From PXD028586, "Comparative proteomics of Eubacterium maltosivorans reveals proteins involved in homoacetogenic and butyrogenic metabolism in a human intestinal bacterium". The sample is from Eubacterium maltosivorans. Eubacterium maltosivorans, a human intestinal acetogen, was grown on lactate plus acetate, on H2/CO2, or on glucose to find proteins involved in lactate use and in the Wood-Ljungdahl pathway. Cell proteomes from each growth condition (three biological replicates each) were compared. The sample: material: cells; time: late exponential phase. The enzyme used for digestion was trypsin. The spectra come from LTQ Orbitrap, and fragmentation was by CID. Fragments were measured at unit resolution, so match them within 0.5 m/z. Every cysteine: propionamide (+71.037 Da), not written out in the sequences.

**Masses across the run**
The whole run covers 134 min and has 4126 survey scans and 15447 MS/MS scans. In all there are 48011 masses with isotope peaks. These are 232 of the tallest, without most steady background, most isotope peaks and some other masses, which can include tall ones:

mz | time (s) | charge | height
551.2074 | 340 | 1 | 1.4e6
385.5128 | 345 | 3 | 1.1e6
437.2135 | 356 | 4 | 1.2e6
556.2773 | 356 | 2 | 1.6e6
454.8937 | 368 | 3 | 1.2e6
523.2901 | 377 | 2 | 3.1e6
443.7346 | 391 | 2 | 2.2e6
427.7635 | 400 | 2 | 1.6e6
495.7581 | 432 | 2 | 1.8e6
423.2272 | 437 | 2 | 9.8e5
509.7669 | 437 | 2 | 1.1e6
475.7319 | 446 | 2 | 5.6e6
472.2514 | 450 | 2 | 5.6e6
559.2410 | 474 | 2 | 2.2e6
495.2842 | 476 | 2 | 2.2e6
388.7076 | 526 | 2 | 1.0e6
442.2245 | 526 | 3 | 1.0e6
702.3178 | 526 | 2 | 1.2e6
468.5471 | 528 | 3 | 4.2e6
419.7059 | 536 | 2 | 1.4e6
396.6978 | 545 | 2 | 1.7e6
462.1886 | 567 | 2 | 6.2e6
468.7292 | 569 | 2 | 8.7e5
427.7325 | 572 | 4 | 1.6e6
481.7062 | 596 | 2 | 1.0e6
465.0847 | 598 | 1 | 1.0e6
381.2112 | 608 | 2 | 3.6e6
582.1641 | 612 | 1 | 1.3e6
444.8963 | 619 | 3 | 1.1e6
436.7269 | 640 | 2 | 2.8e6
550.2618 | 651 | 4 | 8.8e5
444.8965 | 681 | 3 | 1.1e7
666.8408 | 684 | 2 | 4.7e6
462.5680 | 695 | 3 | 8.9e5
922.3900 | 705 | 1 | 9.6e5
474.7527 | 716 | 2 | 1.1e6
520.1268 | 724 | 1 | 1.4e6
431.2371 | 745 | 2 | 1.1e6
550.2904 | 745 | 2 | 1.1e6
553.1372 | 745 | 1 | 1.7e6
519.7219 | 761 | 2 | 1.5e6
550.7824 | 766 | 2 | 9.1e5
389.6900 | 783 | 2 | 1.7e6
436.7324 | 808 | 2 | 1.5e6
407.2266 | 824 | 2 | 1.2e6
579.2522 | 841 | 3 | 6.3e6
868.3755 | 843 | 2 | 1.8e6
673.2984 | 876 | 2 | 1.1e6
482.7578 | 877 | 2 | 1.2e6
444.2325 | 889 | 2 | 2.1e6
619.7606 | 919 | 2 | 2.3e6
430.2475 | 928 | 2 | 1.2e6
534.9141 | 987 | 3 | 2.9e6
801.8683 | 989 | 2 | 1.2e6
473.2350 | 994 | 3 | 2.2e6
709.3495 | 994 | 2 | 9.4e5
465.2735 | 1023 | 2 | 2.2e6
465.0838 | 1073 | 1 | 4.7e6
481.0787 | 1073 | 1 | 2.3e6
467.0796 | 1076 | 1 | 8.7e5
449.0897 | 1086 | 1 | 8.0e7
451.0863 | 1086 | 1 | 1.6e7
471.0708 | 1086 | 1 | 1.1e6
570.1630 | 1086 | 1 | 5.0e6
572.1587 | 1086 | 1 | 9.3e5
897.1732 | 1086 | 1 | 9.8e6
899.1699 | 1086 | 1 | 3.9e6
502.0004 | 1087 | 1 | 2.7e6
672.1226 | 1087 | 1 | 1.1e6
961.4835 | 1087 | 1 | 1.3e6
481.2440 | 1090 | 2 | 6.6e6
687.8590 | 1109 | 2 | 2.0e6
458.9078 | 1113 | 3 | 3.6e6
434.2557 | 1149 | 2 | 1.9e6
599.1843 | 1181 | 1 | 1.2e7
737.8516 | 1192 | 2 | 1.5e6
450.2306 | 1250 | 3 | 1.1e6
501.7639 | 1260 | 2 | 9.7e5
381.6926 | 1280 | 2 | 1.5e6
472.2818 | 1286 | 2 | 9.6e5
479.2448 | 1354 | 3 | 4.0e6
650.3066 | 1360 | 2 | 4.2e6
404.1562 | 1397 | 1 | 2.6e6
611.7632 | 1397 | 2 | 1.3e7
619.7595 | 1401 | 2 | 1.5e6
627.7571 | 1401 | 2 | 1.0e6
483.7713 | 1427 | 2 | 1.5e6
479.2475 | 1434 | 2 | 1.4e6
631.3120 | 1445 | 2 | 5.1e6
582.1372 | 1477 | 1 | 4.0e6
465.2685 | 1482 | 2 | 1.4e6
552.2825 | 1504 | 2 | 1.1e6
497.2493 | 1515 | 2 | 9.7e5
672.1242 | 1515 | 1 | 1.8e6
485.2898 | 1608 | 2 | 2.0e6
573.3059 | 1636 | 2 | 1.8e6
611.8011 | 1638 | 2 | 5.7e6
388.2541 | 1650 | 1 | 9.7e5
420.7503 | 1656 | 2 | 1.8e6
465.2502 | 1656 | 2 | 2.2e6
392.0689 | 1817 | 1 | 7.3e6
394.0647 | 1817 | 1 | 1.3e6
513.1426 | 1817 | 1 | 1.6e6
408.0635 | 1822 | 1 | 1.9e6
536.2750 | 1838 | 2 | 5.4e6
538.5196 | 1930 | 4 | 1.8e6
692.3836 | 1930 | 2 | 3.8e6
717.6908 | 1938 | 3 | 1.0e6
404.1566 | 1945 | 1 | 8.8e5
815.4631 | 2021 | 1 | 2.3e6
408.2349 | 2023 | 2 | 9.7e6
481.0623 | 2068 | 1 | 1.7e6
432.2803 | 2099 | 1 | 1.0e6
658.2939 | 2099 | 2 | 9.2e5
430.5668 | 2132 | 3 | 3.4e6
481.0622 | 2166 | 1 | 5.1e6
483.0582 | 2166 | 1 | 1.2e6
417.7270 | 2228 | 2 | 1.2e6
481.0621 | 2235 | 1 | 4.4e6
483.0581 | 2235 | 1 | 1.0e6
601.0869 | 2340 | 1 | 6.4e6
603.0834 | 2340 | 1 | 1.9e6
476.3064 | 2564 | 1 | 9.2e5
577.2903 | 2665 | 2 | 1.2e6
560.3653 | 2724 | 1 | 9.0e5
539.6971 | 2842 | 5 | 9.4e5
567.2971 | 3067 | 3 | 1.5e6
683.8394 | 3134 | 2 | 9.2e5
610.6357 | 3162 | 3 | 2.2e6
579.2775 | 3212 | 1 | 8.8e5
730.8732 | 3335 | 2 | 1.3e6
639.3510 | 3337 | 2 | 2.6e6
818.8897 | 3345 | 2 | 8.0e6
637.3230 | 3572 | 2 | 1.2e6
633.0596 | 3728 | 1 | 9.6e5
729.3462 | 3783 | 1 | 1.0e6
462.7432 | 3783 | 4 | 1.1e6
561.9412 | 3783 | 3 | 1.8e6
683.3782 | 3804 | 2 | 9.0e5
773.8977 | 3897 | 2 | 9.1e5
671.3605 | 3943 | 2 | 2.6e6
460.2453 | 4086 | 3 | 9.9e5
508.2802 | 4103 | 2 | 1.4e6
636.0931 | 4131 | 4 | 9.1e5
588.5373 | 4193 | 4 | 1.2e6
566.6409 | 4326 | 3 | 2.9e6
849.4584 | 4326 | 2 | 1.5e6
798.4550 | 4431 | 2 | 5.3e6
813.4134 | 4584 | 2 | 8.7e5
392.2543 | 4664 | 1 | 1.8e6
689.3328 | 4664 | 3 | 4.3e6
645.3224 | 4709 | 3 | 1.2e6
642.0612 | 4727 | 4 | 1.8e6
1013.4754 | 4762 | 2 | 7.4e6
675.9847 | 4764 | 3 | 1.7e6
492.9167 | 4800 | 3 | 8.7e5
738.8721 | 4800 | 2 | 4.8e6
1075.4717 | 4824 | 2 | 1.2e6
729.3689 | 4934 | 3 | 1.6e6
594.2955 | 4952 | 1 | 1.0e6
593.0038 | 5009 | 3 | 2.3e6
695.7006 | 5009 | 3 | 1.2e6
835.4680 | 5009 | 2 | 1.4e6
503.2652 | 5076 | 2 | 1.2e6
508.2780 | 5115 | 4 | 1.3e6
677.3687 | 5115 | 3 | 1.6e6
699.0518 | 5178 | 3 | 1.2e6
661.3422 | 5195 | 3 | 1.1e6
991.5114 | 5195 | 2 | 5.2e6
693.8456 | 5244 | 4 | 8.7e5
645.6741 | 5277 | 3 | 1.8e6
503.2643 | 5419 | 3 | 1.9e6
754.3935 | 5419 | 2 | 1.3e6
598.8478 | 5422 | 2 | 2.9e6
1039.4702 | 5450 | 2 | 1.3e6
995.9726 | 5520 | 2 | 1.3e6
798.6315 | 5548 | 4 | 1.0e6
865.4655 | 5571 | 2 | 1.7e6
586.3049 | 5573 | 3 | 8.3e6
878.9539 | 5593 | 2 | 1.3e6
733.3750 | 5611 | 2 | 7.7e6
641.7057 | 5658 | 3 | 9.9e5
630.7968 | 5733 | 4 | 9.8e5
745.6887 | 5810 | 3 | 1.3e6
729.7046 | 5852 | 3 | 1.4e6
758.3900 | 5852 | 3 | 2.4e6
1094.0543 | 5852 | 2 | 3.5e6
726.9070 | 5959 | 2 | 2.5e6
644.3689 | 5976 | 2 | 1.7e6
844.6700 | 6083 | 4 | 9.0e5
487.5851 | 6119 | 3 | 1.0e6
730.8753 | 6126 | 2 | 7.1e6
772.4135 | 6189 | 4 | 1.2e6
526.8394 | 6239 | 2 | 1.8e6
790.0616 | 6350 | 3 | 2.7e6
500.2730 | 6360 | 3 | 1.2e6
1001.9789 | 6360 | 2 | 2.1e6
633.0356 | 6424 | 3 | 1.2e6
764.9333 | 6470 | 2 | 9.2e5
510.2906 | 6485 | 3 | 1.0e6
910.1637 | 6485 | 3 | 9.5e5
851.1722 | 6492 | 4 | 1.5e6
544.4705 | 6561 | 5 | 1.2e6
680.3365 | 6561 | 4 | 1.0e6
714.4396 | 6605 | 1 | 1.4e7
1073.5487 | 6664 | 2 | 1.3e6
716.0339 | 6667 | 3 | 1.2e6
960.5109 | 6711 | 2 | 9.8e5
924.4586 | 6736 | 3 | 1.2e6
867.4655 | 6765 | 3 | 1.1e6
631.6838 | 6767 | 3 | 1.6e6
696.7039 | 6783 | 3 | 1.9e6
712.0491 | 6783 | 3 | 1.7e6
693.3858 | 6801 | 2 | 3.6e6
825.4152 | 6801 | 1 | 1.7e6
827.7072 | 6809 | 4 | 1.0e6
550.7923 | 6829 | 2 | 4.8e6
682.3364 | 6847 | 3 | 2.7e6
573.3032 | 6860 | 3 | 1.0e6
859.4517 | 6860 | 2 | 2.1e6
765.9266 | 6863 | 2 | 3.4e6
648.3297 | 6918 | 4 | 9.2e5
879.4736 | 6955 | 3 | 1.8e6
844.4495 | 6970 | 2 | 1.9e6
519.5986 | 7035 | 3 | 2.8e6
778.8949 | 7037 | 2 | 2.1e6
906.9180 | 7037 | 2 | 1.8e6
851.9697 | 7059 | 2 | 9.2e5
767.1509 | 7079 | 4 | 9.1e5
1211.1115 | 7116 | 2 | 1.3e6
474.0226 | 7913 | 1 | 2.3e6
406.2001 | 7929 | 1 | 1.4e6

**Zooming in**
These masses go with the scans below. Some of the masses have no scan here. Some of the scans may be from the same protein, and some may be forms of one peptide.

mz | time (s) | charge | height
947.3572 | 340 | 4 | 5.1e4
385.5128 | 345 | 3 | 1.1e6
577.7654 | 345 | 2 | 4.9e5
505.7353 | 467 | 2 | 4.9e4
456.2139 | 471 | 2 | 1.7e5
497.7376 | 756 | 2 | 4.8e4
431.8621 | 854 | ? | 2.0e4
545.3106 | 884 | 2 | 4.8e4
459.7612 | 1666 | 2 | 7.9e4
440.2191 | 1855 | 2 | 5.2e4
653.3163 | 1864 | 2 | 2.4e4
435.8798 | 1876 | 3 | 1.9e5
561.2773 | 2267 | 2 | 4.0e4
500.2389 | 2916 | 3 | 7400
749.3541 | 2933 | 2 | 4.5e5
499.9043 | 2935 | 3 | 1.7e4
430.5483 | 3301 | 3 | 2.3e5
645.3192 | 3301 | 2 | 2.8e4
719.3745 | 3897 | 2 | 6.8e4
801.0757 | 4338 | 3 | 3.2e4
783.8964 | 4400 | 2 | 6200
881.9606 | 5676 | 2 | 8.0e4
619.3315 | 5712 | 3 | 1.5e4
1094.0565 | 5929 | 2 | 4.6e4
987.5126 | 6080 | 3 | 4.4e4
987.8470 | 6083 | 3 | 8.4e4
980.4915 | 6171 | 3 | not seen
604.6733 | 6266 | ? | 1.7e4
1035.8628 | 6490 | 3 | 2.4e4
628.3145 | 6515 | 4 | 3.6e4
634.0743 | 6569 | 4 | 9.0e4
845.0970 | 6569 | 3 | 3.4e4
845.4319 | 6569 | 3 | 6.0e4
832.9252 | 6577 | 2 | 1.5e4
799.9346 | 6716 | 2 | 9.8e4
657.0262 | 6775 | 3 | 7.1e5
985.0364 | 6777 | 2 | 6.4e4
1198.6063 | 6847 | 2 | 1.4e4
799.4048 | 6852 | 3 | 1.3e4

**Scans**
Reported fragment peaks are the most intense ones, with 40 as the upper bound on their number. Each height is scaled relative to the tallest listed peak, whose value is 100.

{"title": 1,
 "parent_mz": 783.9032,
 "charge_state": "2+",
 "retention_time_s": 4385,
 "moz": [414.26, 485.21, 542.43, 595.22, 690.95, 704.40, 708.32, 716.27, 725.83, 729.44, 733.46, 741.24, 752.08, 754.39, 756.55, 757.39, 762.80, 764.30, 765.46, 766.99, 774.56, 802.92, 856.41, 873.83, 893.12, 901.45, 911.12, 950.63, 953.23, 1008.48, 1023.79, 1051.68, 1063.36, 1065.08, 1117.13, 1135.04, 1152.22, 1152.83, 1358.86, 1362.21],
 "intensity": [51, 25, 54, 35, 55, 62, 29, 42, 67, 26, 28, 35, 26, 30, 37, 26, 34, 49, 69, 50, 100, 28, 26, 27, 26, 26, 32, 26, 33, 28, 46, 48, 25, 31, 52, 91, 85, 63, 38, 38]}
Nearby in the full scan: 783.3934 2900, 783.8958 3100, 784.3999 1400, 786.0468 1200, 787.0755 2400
Fragment ions:
414.26: y4
485.21: y5 +A
542.43: y6 +G
754.39: y8 +VL
901.45: y9 +M(+15.99)
595.22: y11(2+) +CN
704.40: y13(2+) +FA
911.12: b8
1152.22: b11 +LGA
893.12: b8-H2O
1063.36: b10-H2O
774.56: p-H2O(2+)
Match: ASFACNM(+15.99)VLGAPIGK picked at isotope +1
Confidence: confident, 99%

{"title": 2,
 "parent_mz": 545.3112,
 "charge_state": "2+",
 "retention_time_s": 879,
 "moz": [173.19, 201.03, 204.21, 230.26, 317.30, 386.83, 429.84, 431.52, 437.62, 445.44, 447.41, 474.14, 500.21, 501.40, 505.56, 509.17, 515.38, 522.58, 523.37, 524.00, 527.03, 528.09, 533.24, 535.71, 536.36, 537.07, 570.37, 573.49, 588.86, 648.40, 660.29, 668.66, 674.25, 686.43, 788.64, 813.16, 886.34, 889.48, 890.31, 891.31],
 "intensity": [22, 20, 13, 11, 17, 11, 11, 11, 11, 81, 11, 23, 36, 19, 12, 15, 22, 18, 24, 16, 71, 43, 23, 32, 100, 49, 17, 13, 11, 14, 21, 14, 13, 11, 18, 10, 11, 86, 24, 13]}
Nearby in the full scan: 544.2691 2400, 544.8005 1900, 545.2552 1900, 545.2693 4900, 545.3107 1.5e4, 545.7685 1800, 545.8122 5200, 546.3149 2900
Fragment ions:
204.21: y2 +GK
317.30: y3 +L
660.29: y6 +EDV
788.64: y7 +K
889.48: y8 +T
445.44: y8(2+)
201.03: b2 +TV
674.25: b6
886.34: b8 +VL
173.19: a2
536.36: p-H2O(2+)
890.31: y8+i
Match: TVTKEDVLGK
Confidence: confident, 99%

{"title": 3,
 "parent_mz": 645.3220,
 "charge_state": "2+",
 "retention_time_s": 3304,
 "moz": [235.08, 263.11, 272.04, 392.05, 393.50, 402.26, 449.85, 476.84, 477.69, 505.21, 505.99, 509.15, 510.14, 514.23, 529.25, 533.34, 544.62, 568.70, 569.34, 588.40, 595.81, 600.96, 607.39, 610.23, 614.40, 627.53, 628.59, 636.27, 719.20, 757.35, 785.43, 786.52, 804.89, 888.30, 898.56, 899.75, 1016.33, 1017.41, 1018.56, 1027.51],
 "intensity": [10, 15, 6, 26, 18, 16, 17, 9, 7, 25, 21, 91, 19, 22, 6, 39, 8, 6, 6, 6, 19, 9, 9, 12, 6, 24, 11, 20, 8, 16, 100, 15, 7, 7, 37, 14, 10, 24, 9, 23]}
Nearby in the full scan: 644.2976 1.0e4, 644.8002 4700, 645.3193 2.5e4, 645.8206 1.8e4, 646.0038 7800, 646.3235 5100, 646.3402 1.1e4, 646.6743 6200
Fragment ions:
402.26: y4
533.34: y5 +M
785.43: y7 +HD
393.50: y7(2+)
898.56: y8 +I
449.85: y8(2+)
1027.51: y9 +E
514.23: y9(2+)
595.81: y10(2+) +Y
263.11: b2 +VY
392.05: b3 +E
505.21: b4 +I
757.35: b6 +HD
888.30: b7 +M
235.08: a2
614.40: a5
636.27: p-H2O(2+)
786.52: y7+i
899.75: y8+i
Match: VYEIHDMGIGR
Confidence: confident, 99%

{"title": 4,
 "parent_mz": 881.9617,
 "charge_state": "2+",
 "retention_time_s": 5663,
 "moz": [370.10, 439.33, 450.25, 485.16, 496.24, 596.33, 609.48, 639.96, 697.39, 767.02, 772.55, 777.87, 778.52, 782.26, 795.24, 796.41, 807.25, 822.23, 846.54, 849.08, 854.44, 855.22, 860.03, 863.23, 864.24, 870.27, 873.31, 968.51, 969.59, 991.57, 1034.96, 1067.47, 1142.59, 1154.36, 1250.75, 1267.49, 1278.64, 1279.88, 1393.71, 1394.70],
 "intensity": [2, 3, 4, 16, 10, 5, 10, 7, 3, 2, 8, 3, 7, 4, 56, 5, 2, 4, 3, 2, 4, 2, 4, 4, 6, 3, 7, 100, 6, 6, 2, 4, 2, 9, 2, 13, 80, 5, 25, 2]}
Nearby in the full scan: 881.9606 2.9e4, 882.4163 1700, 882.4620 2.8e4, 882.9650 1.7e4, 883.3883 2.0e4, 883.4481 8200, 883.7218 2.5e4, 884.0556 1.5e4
Fragment ions:
439.33: y3 +YTR
496.24: y4 +G
609.48: y5 +L
772.55: y6 +Y
968.51: y8 +PV
1067.47: y9 +V
1278.64: y11 +PN
639.96: y11(2+)
1393.71: y12 +D
697.39: y12(2+)
846.54: y15(2+) +QGL
370.10: b4
485.16: b5 +D
795.24: b8 +PNV
991.57: b10 +PV
1154.36: b11 +Y
1267.49: b12 +L
854.44: y7-NH3
778.52: b8-NH3
1250.75: b12-NH3
796.41: b8+i
969.59: y8+i
1394.70: y12+i
Match: AQGLDPNVPVYLGYTR
Confidence: confident, 99%

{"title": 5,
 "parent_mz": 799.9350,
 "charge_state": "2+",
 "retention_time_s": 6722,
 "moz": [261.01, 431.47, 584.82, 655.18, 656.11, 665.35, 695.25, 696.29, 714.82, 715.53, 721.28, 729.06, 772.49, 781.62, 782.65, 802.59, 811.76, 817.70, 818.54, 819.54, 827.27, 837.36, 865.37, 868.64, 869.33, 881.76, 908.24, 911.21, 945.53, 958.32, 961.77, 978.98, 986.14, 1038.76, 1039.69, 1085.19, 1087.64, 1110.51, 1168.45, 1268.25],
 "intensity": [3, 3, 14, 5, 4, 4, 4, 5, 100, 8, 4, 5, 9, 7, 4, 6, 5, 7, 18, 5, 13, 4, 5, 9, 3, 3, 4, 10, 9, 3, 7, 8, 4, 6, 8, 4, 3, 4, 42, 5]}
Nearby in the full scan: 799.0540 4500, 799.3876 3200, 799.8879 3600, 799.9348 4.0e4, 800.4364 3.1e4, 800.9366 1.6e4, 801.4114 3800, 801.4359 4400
Fragment ions:
655.18: y7
827.27: y9 +GD
1168.45: y12 +PML
584.82: y12(2+)
714.82: y14(2+) +PY
772.49: b7
Match: GLPYPMLGDPAGVLAK
Confidence: probable, 90%

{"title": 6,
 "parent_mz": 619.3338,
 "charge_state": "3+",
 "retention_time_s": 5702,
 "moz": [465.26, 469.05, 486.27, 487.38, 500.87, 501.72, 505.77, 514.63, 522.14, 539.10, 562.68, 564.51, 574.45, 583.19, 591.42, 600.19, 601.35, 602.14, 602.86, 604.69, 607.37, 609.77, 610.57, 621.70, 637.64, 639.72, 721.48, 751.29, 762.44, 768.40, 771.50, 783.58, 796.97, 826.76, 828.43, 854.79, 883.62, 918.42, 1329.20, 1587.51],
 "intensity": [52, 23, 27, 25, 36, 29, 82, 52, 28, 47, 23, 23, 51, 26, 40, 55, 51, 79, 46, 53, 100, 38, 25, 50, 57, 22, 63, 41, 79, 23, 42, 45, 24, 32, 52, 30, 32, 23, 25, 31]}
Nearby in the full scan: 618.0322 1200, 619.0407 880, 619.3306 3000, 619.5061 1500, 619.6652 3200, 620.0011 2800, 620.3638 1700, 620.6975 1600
Fragment ions:
828.43: y8
465.26: y9(2+) +T
522.14: y10(2+) +L
771.50: y15(2+)
469.05: b4
514.63: b9(2+)
505.77: b9-H2O(2+)
768.40: b14-H2O(2+)
Match: WKPGEDTLTPSLDLVGK
Confidence: likely, 75%

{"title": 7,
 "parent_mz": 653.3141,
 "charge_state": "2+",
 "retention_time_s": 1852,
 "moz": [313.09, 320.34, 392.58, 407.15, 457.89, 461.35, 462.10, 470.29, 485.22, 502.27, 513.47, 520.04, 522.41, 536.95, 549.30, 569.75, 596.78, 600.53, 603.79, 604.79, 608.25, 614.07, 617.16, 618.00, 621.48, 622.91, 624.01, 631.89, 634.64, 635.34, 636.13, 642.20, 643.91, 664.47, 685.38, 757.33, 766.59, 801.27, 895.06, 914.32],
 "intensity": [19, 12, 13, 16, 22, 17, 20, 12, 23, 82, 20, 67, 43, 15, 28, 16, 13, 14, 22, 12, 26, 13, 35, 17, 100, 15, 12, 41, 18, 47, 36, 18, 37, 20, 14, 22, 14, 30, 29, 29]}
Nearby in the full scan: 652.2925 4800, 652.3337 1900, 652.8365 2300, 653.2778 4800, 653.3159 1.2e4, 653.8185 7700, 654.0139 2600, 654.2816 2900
Against scan 3, this peptide measures about 15.98 Da heavier. Shared peaks include scan 3's b6. Shifted by that mass, divided by the ion's charge: that scan's y5 to 549.30, y7 to 801.27, y8 to 914.32, y8(2+) to 457.89, y9(2+) to 522.41.
Fragment ions:
549.30: y5
664.47: y6 +D
801.27: y7 +H
914.32: y8 +I
457.89: y8(2+)
522.41: y9(2+) +E
603.79: y10(2+) +Y
642.20: b5
757.33: b6 +D
643.91: p-H2O(2+)
Match: VYEIHDM(+15.99)GIGR
Confidence: confident, 99%

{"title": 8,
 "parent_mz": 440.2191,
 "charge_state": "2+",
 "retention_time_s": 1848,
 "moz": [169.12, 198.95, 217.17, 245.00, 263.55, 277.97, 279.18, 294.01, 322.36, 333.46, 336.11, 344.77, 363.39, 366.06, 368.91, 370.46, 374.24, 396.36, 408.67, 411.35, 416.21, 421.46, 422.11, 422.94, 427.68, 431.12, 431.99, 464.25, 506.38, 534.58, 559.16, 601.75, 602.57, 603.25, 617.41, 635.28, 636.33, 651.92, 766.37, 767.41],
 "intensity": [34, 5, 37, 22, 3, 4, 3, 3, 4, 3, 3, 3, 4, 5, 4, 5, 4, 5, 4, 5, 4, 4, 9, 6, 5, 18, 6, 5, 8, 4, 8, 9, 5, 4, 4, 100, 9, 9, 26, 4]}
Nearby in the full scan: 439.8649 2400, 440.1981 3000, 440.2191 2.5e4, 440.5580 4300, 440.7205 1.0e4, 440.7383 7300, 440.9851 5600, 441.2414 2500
Fragment ions:
506.38: y4
635.28: y5 +E
766.37: y6 +M
245.00: b2 +LM
374.24: b3 +E
617.41: y5-H2O
217.17: a2
431.12: p-H2O(2+)
636.33: y5+i
767.41: y6+i
Match: LMEEVMK
Confidence: probable, 95%

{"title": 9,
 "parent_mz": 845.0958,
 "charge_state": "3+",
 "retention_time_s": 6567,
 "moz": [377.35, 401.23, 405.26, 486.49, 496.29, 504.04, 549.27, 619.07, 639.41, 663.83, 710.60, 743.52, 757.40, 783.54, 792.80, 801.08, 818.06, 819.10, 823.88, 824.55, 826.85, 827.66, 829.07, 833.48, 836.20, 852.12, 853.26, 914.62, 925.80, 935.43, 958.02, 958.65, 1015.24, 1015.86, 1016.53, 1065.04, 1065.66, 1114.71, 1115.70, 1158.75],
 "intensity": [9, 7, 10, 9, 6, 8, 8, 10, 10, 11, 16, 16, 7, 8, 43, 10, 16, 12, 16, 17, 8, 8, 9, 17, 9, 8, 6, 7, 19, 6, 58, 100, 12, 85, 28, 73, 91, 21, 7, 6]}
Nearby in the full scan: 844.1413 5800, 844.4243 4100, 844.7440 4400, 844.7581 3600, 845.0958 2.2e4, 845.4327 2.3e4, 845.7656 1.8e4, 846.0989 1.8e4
Fragment ions:
801.08: y7
401.23: y7(2+)
823.88: y14(2+)
852.12: y15(2+) +G
958.02: y17(2+) +PD
1015.86: y18(2+) +D
1065.04: y19(2+) +V
1114.71: y20(2+) +V
743.52: y20(3+)
504.04: b5
619.07: b6 +D
935.43: b17(2+)
549.27: y14(3+) or y5
Match: GTFVVDPDGVIKVYEIHDM(+15.99)GIGR
Confidence: probable, 90%

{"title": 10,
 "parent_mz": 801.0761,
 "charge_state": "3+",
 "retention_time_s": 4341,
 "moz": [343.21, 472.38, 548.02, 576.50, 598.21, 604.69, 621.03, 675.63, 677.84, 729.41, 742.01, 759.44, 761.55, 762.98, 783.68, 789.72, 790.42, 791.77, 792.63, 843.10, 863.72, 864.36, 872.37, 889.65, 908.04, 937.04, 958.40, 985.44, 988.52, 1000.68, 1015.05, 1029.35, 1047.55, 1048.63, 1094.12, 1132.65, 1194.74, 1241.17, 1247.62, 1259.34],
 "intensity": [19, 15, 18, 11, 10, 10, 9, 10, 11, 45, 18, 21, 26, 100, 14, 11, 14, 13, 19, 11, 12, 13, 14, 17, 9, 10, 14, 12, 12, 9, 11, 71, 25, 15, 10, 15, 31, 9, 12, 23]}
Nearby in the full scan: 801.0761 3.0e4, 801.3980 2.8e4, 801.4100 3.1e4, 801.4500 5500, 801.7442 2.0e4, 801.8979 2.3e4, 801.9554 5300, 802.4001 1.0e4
Fragment ions:
675.63: y6
790.42: y7 +D
1047.55: y10 +GAE
1194.74: y11 +F
908.04: y17(2+)
1000.68: y20(2+) +GAG
1029.35: y21(2+) +G
729.41: y22(3+) +K
762.98: y23(3+) +T
548.02: b12(2+)
604.69: b13(2+) +I
677.84: b14(2+) +F
742.01: b16(2+) +GA
864.36: b18(2+) +ED
472.38: y4-NH3
576.50: y5 or b18(3+)
1048.63: y10+i
Match: DTKGGAGHGSLIIFGAEDVSDAKR
Confidence: probable, 90%

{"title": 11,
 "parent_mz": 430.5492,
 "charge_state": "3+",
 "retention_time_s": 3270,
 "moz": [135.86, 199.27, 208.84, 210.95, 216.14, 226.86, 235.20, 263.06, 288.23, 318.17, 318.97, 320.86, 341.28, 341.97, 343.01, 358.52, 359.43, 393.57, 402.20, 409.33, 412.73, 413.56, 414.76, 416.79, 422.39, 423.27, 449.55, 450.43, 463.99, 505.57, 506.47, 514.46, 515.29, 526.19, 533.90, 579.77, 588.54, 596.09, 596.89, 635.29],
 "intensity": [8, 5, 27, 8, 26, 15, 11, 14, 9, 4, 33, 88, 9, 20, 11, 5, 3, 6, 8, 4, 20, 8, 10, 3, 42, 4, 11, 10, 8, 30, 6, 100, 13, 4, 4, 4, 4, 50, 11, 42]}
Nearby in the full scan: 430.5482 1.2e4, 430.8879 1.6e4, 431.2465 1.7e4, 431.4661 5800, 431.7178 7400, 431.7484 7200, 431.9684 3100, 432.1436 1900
The same neutral mass as scan 3, at another charge. Shared peaks include that scan's b2, y4, y8(2+), y9(2+) and y10(2+).
Fragment ions:
402.20: y4
449.55: y8(2+)
514.46: y9(2+) +E
596.09: y10(2+) +Y
263.06: b2 +VY
235.20: a2
Match: VYEIHDMGIGR
Confidence: probable, 95%

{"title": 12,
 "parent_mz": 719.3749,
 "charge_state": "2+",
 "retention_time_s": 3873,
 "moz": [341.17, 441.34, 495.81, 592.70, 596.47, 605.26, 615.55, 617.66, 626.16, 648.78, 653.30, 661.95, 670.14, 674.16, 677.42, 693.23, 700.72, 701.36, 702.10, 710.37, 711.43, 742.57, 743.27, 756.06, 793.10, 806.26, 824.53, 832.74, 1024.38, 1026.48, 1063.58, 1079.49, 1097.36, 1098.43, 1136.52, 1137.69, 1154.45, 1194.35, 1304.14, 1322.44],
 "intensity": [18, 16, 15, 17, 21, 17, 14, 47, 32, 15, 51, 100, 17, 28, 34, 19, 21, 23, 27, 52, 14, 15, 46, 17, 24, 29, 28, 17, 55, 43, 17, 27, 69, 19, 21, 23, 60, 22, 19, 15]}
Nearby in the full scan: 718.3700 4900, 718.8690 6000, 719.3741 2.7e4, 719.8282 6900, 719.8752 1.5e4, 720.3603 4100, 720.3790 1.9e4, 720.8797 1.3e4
Fragment ions:
341.17: y4
743.27: y8
1024.38: y11 +PAL
605.26: y13(2+) +GK
1026.48: b10
1097.36: b11 +A
1154.45: b12 +G
626.16: b13(2+) +P
1322.44: b14 +A
661.95: b14(2+)
806.26: b8-H2O
1079.49: b11-H2O
1136.52: b12-H2O
710.37: p-H2O(2+)
1098.43: b11+i
Match: EVGKPALEAMAGPAP
Confidence: confident, 99%

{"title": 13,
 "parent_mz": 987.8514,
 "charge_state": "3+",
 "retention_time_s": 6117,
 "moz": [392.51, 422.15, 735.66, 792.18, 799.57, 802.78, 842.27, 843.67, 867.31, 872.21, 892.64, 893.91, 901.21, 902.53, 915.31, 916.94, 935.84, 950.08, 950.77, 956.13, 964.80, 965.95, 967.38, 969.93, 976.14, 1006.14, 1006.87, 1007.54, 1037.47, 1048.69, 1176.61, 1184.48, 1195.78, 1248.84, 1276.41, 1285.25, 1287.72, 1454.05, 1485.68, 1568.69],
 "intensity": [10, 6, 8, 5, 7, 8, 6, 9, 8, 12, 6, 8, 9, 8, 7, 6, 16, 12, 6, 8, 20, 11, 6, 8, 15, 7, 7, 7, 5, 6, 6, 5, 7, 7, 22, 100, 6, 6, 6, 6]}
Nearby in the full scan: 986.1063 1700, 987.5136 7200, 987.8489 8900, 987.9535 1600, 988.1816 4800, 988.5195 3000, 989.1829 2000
Fragment ions:
392.51: y3 +PYI
935.84: b18(2+)
964.80: b19(2+) +G
1048.69: b21(2+) +PA
1184.48: b24(2+) +PSS
1285.25: b26(2+) +TT
1276.41: b26-H2O(2+)
Match: QAIYAAREVGKPALEAMAGPAPSSTTPYI picked at isotope +1
Confidence: possible, 45%

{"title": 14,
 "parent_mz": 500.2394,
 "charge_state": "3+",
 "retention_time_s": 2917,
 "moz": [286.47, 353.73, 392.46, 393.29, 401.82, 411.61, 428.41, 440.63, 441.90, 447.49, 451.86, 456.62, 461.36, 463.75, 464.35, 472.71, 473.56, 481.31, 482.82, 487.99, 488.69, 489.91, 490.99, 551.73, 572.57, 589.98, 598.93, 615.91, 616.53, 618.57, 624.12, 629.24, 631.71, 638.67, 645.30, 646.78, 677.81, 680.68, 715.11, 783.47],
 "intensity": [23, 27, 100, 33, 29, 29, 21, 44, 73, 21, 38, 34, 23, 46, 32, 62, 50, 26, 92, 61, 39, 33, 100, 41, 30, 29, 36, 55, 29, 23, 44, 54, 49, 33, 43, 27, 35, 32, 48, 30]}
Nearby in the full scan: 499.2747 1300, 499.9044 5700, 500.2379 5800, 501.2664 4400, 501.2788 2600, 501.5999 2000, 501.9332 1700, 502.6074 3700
Fragment ions: no ion series assigned
Match: unidentified

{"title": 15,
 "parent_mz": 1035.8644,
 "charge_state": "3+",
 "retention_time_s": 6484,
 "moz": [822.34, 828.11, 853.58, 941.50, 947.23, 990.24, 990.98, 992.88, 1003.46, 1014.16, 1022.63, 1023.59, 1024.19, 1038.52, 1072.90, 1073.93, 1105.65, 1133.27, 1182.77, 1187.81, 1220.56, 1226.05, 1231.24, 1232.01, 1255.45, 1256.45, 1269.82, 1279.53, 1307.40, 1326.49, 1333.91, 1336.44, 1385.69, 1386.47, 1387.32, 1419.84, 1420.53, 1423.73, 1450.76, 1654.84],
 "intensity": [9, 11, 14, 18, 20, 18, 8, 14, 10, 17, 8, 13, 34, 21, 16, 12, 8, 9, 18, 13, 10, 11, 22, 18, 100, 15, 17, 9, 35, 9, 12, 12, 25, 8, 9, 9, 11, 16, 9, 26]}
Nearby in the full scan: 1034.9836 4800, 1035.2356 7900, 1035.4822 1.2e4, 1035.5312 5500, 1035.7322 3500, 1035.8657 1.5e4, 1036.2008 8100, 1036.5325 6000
Fragment ions:
941.50: y9
1654.84: y16
828.11: y16(2+)
1133.27: y21(2+)
1220.56: y22(2+) +C
1269.82: y23(2+) +V
1333.91: y24(2+) +Q
1419.84: y26(2+) +GD
1450.76: b12
1231.24: b22(2+)
822.34: b7-H2O
1279.53: b23-H2O(2+)
1385.69: b25-H2O(2+)
Match: EHGDQVCPAKWKPGEDTLTPSLDLVGKL picked at isotope +1
Confidence: probable, 90%

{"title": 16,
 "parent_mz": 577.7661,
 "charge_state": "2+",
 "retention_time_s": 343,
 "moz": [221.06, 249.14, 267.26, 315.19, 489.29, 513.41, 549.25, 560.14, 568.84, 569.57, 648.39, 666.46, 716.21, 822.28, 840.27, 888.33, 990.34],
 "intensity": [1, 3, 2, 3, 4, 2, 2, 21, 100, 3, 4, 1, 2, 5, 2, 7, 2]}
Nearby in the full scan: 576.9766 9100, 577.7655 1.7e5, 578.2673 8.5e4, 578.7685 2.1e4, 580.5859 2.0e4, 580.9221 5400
Fragment ions:
315.19: y3 +PAK
489.29: y4 +C
888.33: y8
513.41: y9(2+) +H
267.26: b2 +EH
840.27: b7
249.14: b2-H2O
549.25: b5-H2O
648.39: b6-H2O
822.28: b7-H2O
990.34: b9-H2O
568.84: p-H2O(2+)
569.57: p-NH3(2+)
Match: EHGDQVCPAK
Confidence: confident, 99%

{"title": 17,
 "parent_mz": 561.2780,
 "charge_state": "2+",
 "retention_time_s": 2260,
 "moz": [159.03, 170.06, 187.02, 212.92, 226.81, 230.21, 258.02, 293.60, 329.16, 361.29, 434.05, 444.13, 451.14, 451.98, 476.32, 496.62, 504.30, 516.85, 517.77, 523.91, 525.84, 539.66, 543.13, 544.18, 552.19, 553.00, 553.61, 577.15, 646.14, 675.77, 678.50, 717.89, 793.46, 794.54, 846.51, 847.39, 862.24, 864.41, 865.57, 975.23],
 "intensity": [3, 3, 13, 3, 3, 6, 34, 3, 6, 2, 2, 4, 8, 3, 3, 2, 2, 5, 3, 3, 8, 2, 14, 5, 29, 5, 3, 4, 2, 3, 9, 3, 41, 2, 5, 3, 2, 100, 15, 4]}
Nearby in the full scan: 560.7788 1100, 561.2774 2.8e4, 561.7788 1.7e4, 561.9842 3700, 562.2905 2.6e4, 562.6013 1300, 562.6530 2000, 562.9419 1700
Fragment ions:
361.29: y3 +TIK
476.32: y4 +D
577.15: y5 +T
678.50: y6 +T
793.46: y7 +D
864.41: y8 +A
525.84: y9(2+) +W
258.02: b2 +AW
329.16: b3 +A
444.13: b4 +D
646.14: b6 +TT
862.24: b8 +DT
975.23: b9 +I
846.51: y8-H2O
230.21: a2
552.19: p-H2O(2+)
159.03: imm. W
794.54: y7+i
865.57: y8+i
Match: AWADTTDTIK
Confidence: confident, 99%

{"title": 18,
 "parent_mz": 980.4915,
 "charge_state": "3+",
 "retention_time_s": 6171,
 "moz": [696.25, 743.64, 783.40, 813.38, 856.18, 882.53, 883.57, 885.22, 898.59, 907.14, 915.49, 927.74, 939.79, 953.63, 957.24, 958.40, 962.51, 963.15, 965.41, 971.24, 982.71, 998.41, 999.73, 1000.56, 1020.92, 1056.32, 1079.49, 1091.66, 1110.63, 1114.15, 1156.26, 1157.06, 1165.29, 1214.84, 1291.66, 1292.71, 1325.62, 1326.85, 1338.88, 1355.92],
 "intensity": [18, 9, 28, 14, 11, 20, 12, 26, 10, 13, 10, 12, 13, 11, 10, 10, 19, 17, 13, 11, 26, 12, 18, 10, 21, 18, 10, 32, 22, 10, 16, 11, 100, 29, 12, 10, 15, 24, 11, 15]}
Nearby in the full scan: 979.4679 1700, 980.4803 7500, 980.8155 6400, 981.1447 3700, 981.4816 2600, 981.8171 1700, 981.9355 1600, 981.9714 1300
Fragment ions:
696.25: y5
783.40: y6 +S
1110.63: y9 +EVV
1325.62: y11 +NT
813.38: y14(2+) +KAT
898.59: y16(2+) +AV
963.15: y17(2+) +E
1056.32: y19(2+) +AD
1091.66: y20(2+) +A
1165.29: y21(2+) +F
1214.84: y22(2+) +V
1355.92: y25(2+) +GPQ
915.49: b19(2+)
1079.49: b22(2+) +EVV
998.41: b11-NH3
856.18: b18-H2O(2+)
971.24: b20-H2O(2+)
1338.88: b26-H2O(2+)
882.53: y7 or b10-H2O
Match: TGAGPQVFAADEAVKATNTEVVSCEFAR
Confidence: probable, 90%

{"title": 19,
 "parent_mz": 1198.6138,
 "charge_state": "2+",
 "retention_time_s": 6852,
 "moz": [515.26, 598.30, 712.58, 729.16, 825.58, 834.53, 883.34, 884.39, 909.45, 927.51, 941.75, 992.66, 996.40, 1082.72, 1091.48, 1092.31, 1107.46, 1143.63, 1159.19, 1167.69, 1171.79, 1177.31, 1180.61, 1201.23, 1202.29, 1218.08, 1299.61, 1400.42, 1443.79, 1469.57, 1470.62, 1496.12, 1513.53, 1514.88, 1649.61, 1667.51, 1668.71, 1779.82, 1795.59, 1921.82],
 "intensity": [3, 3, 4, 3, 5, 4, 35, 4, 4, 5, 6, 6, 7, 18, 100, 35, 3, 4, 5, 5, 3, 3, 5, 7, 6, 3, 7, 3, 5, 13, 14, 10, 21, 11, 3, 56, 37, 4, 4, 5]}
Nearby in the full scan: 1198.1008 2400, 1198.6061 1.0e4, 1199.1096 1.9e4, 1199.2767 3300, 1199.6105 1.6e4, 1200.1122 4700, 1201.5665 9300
Fragment ions:
883.34: y7
996.40: y8 +L
1143.63: y9 +F
1469.57: y12 +PTQ
1667.51: y14 +PT
834.53: y14(2+)
1795.59: y15 +Q
941.75: y16(2+) +S
992.66: y17(2+) +T
1091.48: y19(2+) +PT
729.16: b7
927.51: b9 +PT
1400.42: b13
1513.53: b14 +L
1649.61: y14-H2O
1082.72: y19-H2O(2+)
909.45: b9-H2O
1107.46: b11-H2O
884.39: y7+i
1470.62: y12+i
1668.71: y14+i
Match: TLPTTSQPTPTQFLPYFEEAK
Confidence: probable, 90%

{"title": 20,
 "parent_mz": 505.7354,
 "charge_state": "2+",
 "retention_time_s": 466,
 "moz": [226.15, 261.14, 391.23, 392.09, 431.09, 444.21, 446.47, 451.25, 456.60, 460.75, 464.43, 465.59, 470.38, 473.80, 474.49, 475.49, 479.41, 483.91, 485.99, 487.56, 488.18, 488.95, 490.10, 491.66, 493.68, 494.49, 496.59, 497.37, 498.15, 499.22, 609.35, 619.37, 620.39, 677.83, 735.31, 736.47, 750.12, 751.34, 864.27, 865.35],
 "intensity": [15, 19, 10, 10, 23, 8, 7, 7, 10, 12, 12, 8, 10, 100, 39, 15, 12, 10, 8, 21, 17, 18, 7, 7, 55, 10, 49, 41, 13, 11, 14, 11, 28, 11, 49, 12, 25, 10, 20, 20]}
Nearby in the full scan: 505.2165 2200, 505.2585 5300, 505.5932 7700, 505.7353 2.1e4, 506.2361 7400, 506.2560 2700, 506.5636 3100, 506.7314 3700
Fragment ions:
261.14: y2 +NK
392.09: y3 +M
620.39: y5 +DL
735.31: y6 +D
391.23: b3 +M(+15.99)KD
619.37: b5 +DL
750.12: b6 +M
864.27: b7 +N
488.18: b4-H2O or y4-NH3
496.59: p-H2O(2+)
736.47: y6+i
Match: M(+15.99)KDDLMNK
Confidence: confident, 99%

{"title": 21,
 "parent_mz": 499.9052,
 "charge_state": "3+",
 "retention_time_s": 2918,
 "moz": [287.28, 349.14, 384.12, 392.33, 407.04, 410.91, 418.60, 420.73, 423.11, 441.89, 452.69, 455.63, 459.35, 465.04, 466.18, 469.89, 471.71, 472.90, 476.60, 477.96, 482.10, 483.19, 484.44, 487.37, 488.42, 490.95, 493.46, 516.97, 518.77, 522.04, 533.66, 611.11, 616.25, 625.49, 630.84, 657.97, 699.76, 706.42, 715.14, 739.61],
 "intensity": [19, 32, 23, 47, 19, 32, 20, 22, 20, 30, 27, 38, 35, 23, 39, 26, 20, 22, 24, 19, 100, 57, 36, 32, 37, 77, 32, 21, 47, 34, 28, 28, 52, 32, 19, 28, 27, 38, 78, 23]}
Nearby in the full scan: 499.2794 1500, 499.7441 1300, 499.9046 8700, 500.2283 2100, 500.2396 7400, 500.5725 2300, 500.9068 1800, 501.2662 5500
Fragment ions:
522.04: y4
392.33: y6(2+) +SC
441.89: y7(2+) +V
490.95: y8(2+) +V
516.97: b5
616.25: b6 +V
715.14: b7 +V
488.42: b9(2+) +SC
Match: ATNTEVVSCEFAR
Confidence: probable, 95%

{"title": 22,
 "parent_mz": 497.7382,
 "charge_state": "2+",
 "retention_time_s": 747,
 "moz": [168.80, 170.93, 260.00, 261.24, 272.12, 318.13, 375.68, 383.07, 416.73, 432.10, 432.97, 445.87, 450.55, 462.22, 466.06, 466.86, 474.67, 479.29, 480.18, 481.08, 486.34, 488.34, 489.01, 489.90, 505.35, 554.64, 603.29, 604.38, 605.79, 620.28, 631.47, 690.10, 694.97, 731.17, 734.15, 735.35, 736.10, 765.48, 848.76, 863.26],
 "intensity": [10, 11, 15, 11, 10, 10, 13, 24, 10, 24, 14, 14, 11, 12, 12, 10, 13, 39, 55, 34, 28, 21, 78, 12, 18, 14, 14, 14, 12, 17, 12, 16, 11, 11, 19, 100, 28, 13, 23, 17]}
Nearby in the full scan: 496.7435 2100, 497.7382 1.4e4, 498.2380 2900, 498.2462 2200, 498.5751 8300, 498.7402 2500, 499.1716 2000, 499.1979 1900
Relative to scan 20, this peptide measures about 15.99 Da lighter. Shared peaks include scan 20's y5 and y6. Shifted by that mass: scan 20's b5 to 603.29, b6 to 734.15.
Fragment ions:
505.35: y4
620.28: y5 +D
735.35: y6 +D
863.26: y7 +K
260.00: b2 +MK
603.29: b5 +DDL
734.15: b6 +M
489.01: p-H2O(2+)
Match: MKDDLMNK
Confidence: confident, 99%

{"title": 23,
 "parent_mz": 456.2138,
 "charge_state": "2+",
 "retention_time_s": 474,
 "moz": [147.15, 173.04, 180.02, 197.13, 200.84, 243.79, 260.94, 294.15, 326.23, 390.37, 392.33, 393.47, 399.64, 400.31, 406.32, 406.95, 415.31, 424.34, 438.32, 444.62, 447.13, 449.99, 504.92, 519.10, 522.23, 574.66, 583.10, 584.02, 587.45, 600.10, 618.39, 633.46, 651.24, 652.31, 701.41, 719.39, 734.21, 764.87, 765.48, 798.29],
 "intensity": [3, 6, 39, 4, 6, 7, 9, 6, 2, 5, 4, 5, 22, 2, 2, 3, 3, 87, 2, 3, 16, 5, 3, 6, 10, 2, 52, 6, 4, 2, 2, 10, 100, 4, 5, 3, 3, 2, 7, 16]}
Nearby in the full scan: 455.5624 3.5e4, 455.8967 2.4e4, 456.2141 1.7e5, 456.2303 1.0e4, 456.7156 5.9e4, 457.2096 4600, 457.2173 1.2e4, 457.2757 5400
Fragment ions:
147.15: y1 +K
294.15: y2 +M(+15.99)
522.23: y4 +EV
651.24: y5 +E
798.29: y6 +M(+15.99)
399.64: y6(2+)
260.94: b2 +LM(+15.99)
519.10: b4 +EE
618.39: b5 +V
765.48: b6 +M(+15.99)
633.46: y5-H2O
600.10: b5-H2O
447.13: p-H2O(2+)
652.31: y5+i
Match: LM(+15.99)EEVM(+15.99)K
Confidence: confident, 99%

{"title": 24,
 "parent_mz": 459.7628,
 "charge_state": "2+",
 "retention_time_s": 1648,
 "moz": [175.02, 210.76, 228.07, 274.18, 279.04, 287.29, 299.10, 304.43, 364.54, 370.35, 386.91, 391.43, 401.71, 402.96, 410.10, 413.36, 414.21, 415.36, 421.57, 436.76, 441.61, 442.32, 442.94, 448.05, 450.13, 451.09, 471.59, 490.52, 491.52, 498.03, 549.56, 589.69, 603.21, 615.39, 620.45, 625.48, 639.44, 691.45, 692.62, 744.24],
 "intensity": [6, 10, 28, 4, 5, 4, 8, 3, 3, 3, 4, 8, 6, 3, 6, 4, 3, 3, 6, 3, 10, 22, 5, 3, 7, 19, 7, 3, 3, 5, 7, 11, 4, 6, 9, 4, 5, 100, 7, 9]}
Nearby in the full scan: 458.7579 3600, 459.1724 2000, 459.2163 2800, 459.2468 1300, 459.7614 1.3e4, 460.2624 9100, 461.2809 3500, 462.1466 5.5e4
Fragment ions:
175.02: y1 +R
274.18: y2 +V
620.45: y5 +AQF
691.45: y6 +A
228.07: b2 +VQ
299.10: b3 +A
370.35: b4 +A
744.24: b7 +QFV
603.21: y5-NH3
692.62: y6+i
Match: VQAAQFVR
Confidence: confident, 99%

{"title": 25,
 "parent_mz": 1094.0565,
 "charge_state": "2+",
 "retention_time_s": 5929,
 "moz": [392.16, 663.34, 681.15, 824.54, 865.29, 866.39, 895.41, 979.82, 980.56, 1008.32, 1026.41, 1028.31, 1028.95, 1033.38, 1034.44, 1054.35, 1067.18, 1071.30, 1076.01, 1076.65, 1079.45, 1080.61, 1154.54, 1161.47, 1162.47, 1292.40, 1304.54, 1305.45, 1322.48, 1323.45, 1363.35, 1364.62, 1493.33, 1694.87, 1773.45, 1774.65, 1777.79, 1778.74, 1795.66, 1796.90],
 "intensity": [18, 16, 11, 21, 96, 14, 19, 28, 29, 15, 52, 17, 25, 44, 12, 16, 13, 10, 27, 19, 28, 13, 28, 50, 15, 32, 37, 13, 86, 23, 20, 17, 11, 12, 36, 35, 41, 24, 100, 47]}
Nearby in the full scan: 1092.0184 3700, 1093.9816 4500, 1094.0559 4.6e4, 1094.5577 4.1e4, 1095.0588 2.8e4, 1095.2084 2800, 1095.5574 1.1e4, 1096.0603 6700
Relative to scan 12, the neutral mass is about 749.36 Da heavier. Recurring here: scan 12's b10, b12 and b14. Moved by the same mass, divided by the ion's charge: that scan's y11 to 1773.45 (y18 here), y13(2+) to 979.82 (y20(2+) here).
Fragment ions:
392.16: y3 +PYI
681.15: y6 +STT
865.29: y8 +PS
1033.38: y10 +PA
1161.47: y12 +AG
1292.40: y13 +M
1363.35: y14 +A
1773.45: y18
979.82: y20(2+) +GK
824.54: b8
895.41: b9 +A
1026.41: b10 +M
1154.54: b12 +AG
1322.48: b14 +PA
1694.87: b18
1795.66: b19 +T
1028.31: b21(2+) +PY
663.34: y6-H2O
1008.32: b10-H2O
1079.45: b11-H2O
1304.54: b14-H2O
1777.79: b19-H2O
866.39: y8+i
1034.44: y10+i
1080.61: b11-H2O+i
1162.47: y12+i
1305.45: b14-H2O+i
1323.45: b14+i
Match: EVGKPALEAMAGPAPSSTTPYI
Confidence: confident, 99%

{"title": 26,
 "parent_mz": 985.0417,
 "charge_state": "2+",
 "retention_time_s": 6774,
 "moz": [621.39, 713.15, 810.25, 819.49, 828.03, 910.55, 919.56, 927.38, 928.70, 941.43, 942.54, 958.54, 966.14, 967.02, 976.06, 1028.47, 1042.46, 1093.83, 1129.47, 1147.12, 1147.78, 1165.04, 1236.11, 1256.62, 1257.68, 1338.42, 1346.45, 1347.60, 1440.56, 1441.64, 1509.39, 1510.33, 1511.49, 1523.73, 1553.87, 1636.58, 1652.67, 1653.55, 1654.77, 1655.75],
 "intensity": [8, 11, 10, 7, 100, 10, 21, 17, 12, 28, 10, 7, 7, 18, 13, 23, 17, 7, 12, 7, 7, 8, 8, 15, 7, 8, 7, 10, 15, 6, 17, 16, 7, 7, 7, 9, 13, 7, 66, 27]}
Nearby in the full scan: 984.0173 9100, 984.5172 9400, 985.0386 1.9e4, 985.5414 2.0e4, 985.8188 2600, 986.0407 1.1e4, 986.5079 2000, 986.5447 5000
Fragment ions:
941.43: y9
1042.46: y10 +T
1256.62: y12 +TL
1654.77: y16
828.03: y16(2+)
713.15: b6
927.38: b8 +TL
1028.47: b9 +T
1440.56: b13
1652.67: b15 +LV
919.56: b17(2+) +GK
976.06: p-H2O(2+)
942.54: y9+i
1257.68: y12+i
1441.64: b13+i
1653.55: b15+i
1655.75: y16+i
Match: WKPGEDTLTPSLDLVGKL
Confidence: probable, 90%

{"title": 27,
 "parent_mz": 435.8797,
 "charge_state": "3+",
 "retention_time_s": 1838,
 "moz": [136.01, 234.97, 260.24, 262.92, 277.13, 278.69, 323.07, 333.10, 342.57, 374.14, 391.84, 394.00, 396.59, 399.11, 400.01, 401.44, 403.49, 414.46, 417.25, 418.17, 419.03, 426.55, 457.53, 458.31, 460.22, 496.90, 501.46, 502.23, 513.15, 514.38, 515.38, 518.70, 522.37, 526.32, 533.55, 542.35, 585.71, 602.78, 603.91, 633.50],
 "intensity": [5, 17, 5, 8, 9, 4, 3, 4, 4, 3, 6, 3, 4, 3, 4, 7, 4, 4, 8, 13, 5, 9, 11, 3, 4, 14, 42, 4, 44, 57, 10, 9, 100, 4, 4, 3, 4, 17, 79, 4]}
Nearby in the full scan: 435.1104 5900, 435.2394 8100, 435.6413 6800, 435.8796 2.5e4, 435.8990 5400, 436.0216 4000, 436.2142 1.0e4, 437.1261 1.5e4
Same neutral mass as scan 7, in a different charge state and at about the same time. Shared peaks include scan 7's y8(2+), y9(2+) and y10(2+).
Fragment ions:
401.44: y7(2+)
457.53: y8(2+) +I
522.37: y9(2+) +E
603.91: y10(2+) +Y
262.92: b2 +VY
374.14: b3-H2O
136.01: imm. Y
Match: VYEIHDM(+15.99)GIGR
Confidence: probable, 90%

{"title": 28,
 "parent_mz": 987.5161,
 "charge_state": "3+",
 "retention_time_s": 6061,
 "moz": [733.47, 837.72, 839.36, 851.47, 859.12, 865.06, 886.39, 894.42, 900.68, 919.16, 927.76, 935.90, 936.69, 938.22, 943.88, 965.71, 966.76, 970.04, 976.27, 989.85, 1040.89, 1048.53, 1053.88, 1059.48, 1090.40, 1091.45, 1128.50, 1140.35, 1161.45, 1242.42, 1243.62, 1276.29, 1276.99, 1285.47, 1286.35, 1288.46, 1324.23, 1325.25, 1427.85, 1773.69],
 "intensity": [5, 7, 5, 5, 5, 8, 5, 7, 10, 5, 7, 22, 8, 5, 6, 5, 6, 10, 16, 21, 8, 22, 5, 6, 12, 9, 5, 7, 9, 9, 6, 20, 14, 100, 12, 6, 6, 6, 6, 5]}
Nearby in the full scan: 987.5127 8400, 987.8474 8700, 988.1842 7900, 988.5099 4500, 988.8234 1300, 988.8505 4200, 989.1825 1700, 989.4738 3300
Relative to scan 25, the neutral mass is about 773.43 Da heavier. The peaks in common include that scan's y8, y12 and y18.
Fragment ions:
865.06: y8
1090.40: y11 +GPA
1161.45: y12 +A
1773.69: y18
1059.48: b10
900.68: b17(2+)
935.90: b18(2+) +A
1048.53: b21(2+) +GPA
1140.35: b23(2+) +PS
1285.47: b26(2+) +STT
943.88: b28(3+) +PY
886.39: b8-NH3
1276.29: b26-H2O(2+)
1091.45: y11+i
Match: QAIYAAREVGKPALEAMAGPAPSSTTPYI
Confidence: probable, 90%

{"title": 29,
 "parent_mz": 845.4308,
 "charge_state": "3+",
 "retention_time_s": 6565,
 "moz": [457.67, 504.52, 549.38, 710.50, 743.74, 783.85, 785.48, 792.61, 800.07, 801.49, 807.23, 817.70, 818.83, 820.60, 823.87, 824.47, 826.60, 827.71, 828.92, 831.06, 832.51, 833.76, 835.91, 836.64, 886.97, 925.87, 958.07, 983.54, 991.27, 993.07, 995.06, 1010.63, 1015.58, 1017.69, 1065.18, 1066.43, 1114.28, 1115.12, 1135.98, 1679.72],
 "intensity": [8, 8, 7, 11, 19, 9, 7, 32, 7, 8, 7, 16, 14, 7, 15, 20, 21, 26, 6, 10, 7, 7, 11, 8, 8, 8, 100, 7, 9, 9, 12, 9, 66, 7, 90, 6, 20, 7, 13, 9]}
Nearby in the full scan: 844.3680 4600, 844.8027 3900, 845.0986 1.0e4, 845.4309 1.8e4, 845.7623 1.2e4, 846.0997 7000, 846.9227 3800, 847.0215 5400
Fragment ions:
549.38: y5
457.67: y8(2+) +IHD
823.87: y14(2+)
958.07: y17(2+) +PDG
1015.58: y18(2+) +D
1065.18: y19(2+) +V
710.50: y19(3+)
743.74: y20(3+) +V
792.61: y21(3+) +F
504.52: b5
993.07: b18(2+)
1066.43: b19(2+) +M(+15.99)
Match: GTFVVDPDGVIKVYEIHDM(+15.99)GIGR picked at isotope +1
Confidence: probable, 90%

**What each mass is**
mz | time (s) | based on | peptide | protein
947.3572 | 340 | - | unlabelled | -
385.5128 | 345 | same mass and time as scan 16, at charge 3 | EHGDQVCPAK | ahpC
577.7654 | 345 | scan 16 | EHGDQVCPAK | ahpC
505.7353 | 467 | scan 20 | M(+15.99)KDDLMNK | Propanediol utilization microcompartment protein PduB (A0A4P9C8C6)
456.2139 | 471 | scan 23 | LM(+15.99)EEVM(+15.99)K | Propanediol utilization microcompartment protein PduB (A0A4P9C8C6)
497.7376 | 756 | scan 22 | MKDDLMNK | Propanediol utilization microcompartment protein PduB (A0A4P9C8C6)
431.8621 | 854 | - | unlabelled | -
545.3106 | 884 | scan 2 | TVTKEDVLGK | ahpC
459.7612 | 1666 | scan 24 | VQAAQFVR | ahpC
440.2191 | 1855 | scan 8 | LMEEVMK | Propanediol utilization microcompartment protein PduB (A0A4P9C8C6)
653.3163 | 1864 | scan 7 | VYEIHDM(+15.99)GIGR | ahpC
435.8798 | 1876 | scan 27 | VYEIHDM(+15.99)GIGR | ahpC
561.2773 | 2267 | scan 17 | AWADTTDTIK | ahpC
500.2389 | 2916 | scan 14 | unlabelled | -
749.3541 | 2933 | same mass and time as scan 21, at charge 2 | ATNTEVVSCEFAR | Propanediol utilization microcompartment protein PduB (A0A4P9C8C6)
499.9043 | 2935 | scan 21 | ATNTEVVSCEFAR | Propanediol utilization microcompartment protein PduB (A0A4P9C8C6)
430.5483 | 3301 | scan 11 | VYEIHDMGIGR | ahpC
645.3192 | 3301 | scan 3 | VYEIHDMGIGR | ahpC
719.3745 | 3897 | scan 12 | EVGKPALEAMAGPAP | Propanediol utilization microcompartment protein PduB (A0A4P9C8C6)
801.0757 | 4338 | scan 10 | DTKGGAGHGSLIIFGAEDVSDAKR | Propanediol utilization microcompartment protein PduB (A0A4P9C8C6)
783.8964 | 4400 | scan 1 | ASFACNM(+15.99)VLGAPIGK picked at isotope +1 | Propanediol utilization microcompartment protein PduB (A0A4P9C8C6)
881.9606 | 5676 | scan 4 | AQGLDPNVPVYLGYTR | DegV family protein (A0A4P9C3F9)
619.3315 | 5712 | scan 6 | WKPGEDTLTPSLDLVGK (uncertain) | ahpC, if the peptide is right
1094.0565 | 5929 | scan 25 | EVGKPALEAMAGPAPSSTTPYI | Propanediol utilization microcompartment protein PduB (A0A4P9C8C6)
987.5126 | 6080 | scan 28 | QAIYAAREVGKPALEAMAGPAPSSTTPYI | Propanediol utilization microcompartment protein PduB (A0A4P9C8C6)
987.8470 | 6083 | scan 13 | QAIYAAREVGKPALEAMAGPAPSSTTPYI picked at isotope +1 (only a guess) | Propanediol utilization microcompartment protein PduB (A0A4P9C8C6), if the peptide is right
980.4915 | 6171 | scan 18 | TGAGPQVFAADEAVKATNTEVVSCEFAR | Propanediol utilization microcompartment protein PduB (A0A4P9C8C6)
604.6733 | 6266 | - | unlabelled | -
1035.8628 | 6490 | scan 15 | EHGDQVCPAKWKPGEDTLTPSLDLVGKL picked at isotope +1 | ahpC
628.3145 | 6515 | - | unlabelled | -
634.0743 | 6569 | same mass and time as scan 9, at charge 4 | GTFVVDPDGVIKVYEIHDM(+15.99)GIGR | ahpC
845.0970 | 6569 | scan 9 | GTFVVDPDGVIKVYEIHDM(+15.99)GIGR | ahpC
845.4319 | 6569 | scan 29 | GTFVVDPDGVIKVYEIHDM(+15.99)GIGR picked at isotope +1 | ahpC
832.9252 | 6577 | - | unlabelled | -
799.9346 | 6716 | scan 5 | GLPYPMLGDPAGVLAK | ahpC
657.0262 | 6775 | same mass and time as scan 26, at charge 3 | WKPGEDTLTPSLDLVGKL | ahpC
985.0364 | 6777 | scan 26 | WKPGEDTLTPSLDLVGKL | ahpC
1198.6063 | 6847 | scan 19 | TLPTTSQPTPTQFLPYFEEAK | DegV family protein (A0A4P9C3F9)
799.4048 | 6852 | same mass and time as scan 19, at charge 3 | TLPTTSQPTPTQFLPYFEEAK | DegV family protein (A0A4P9C3F9)

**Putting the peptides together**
- Scans 1, 8, 10, 12, 18, 20, 21, 22, 23, 25 and 28: 9 peptides of Propanediol utilization microcompartment protein PduB (CPZ25_010725, A0A4P9C8C6). These scans cover residues 1-15, 78-129, 161-175 and 233-261 of its 261 residues. Scan 13 may belong here too.
- Scans 2, 3, 5, 7, 9, 11, 15, 16, 17, 24, 26, 27 and 29: 9 peptides of Alkyl hydroperoxide reductase C (ahpC, A0A4P9CA12). These scans cover residues 24-33, 82-107, 122-144 and 153-188 of its 188 residues. Scan 6 may belong here too.
- Scans 4 and 19: 2 peptides of DegV family protein (CPZ25_000415, A0A4P9C3F9). These scans cover residues 57-77 and 219-234 of its 281 residues.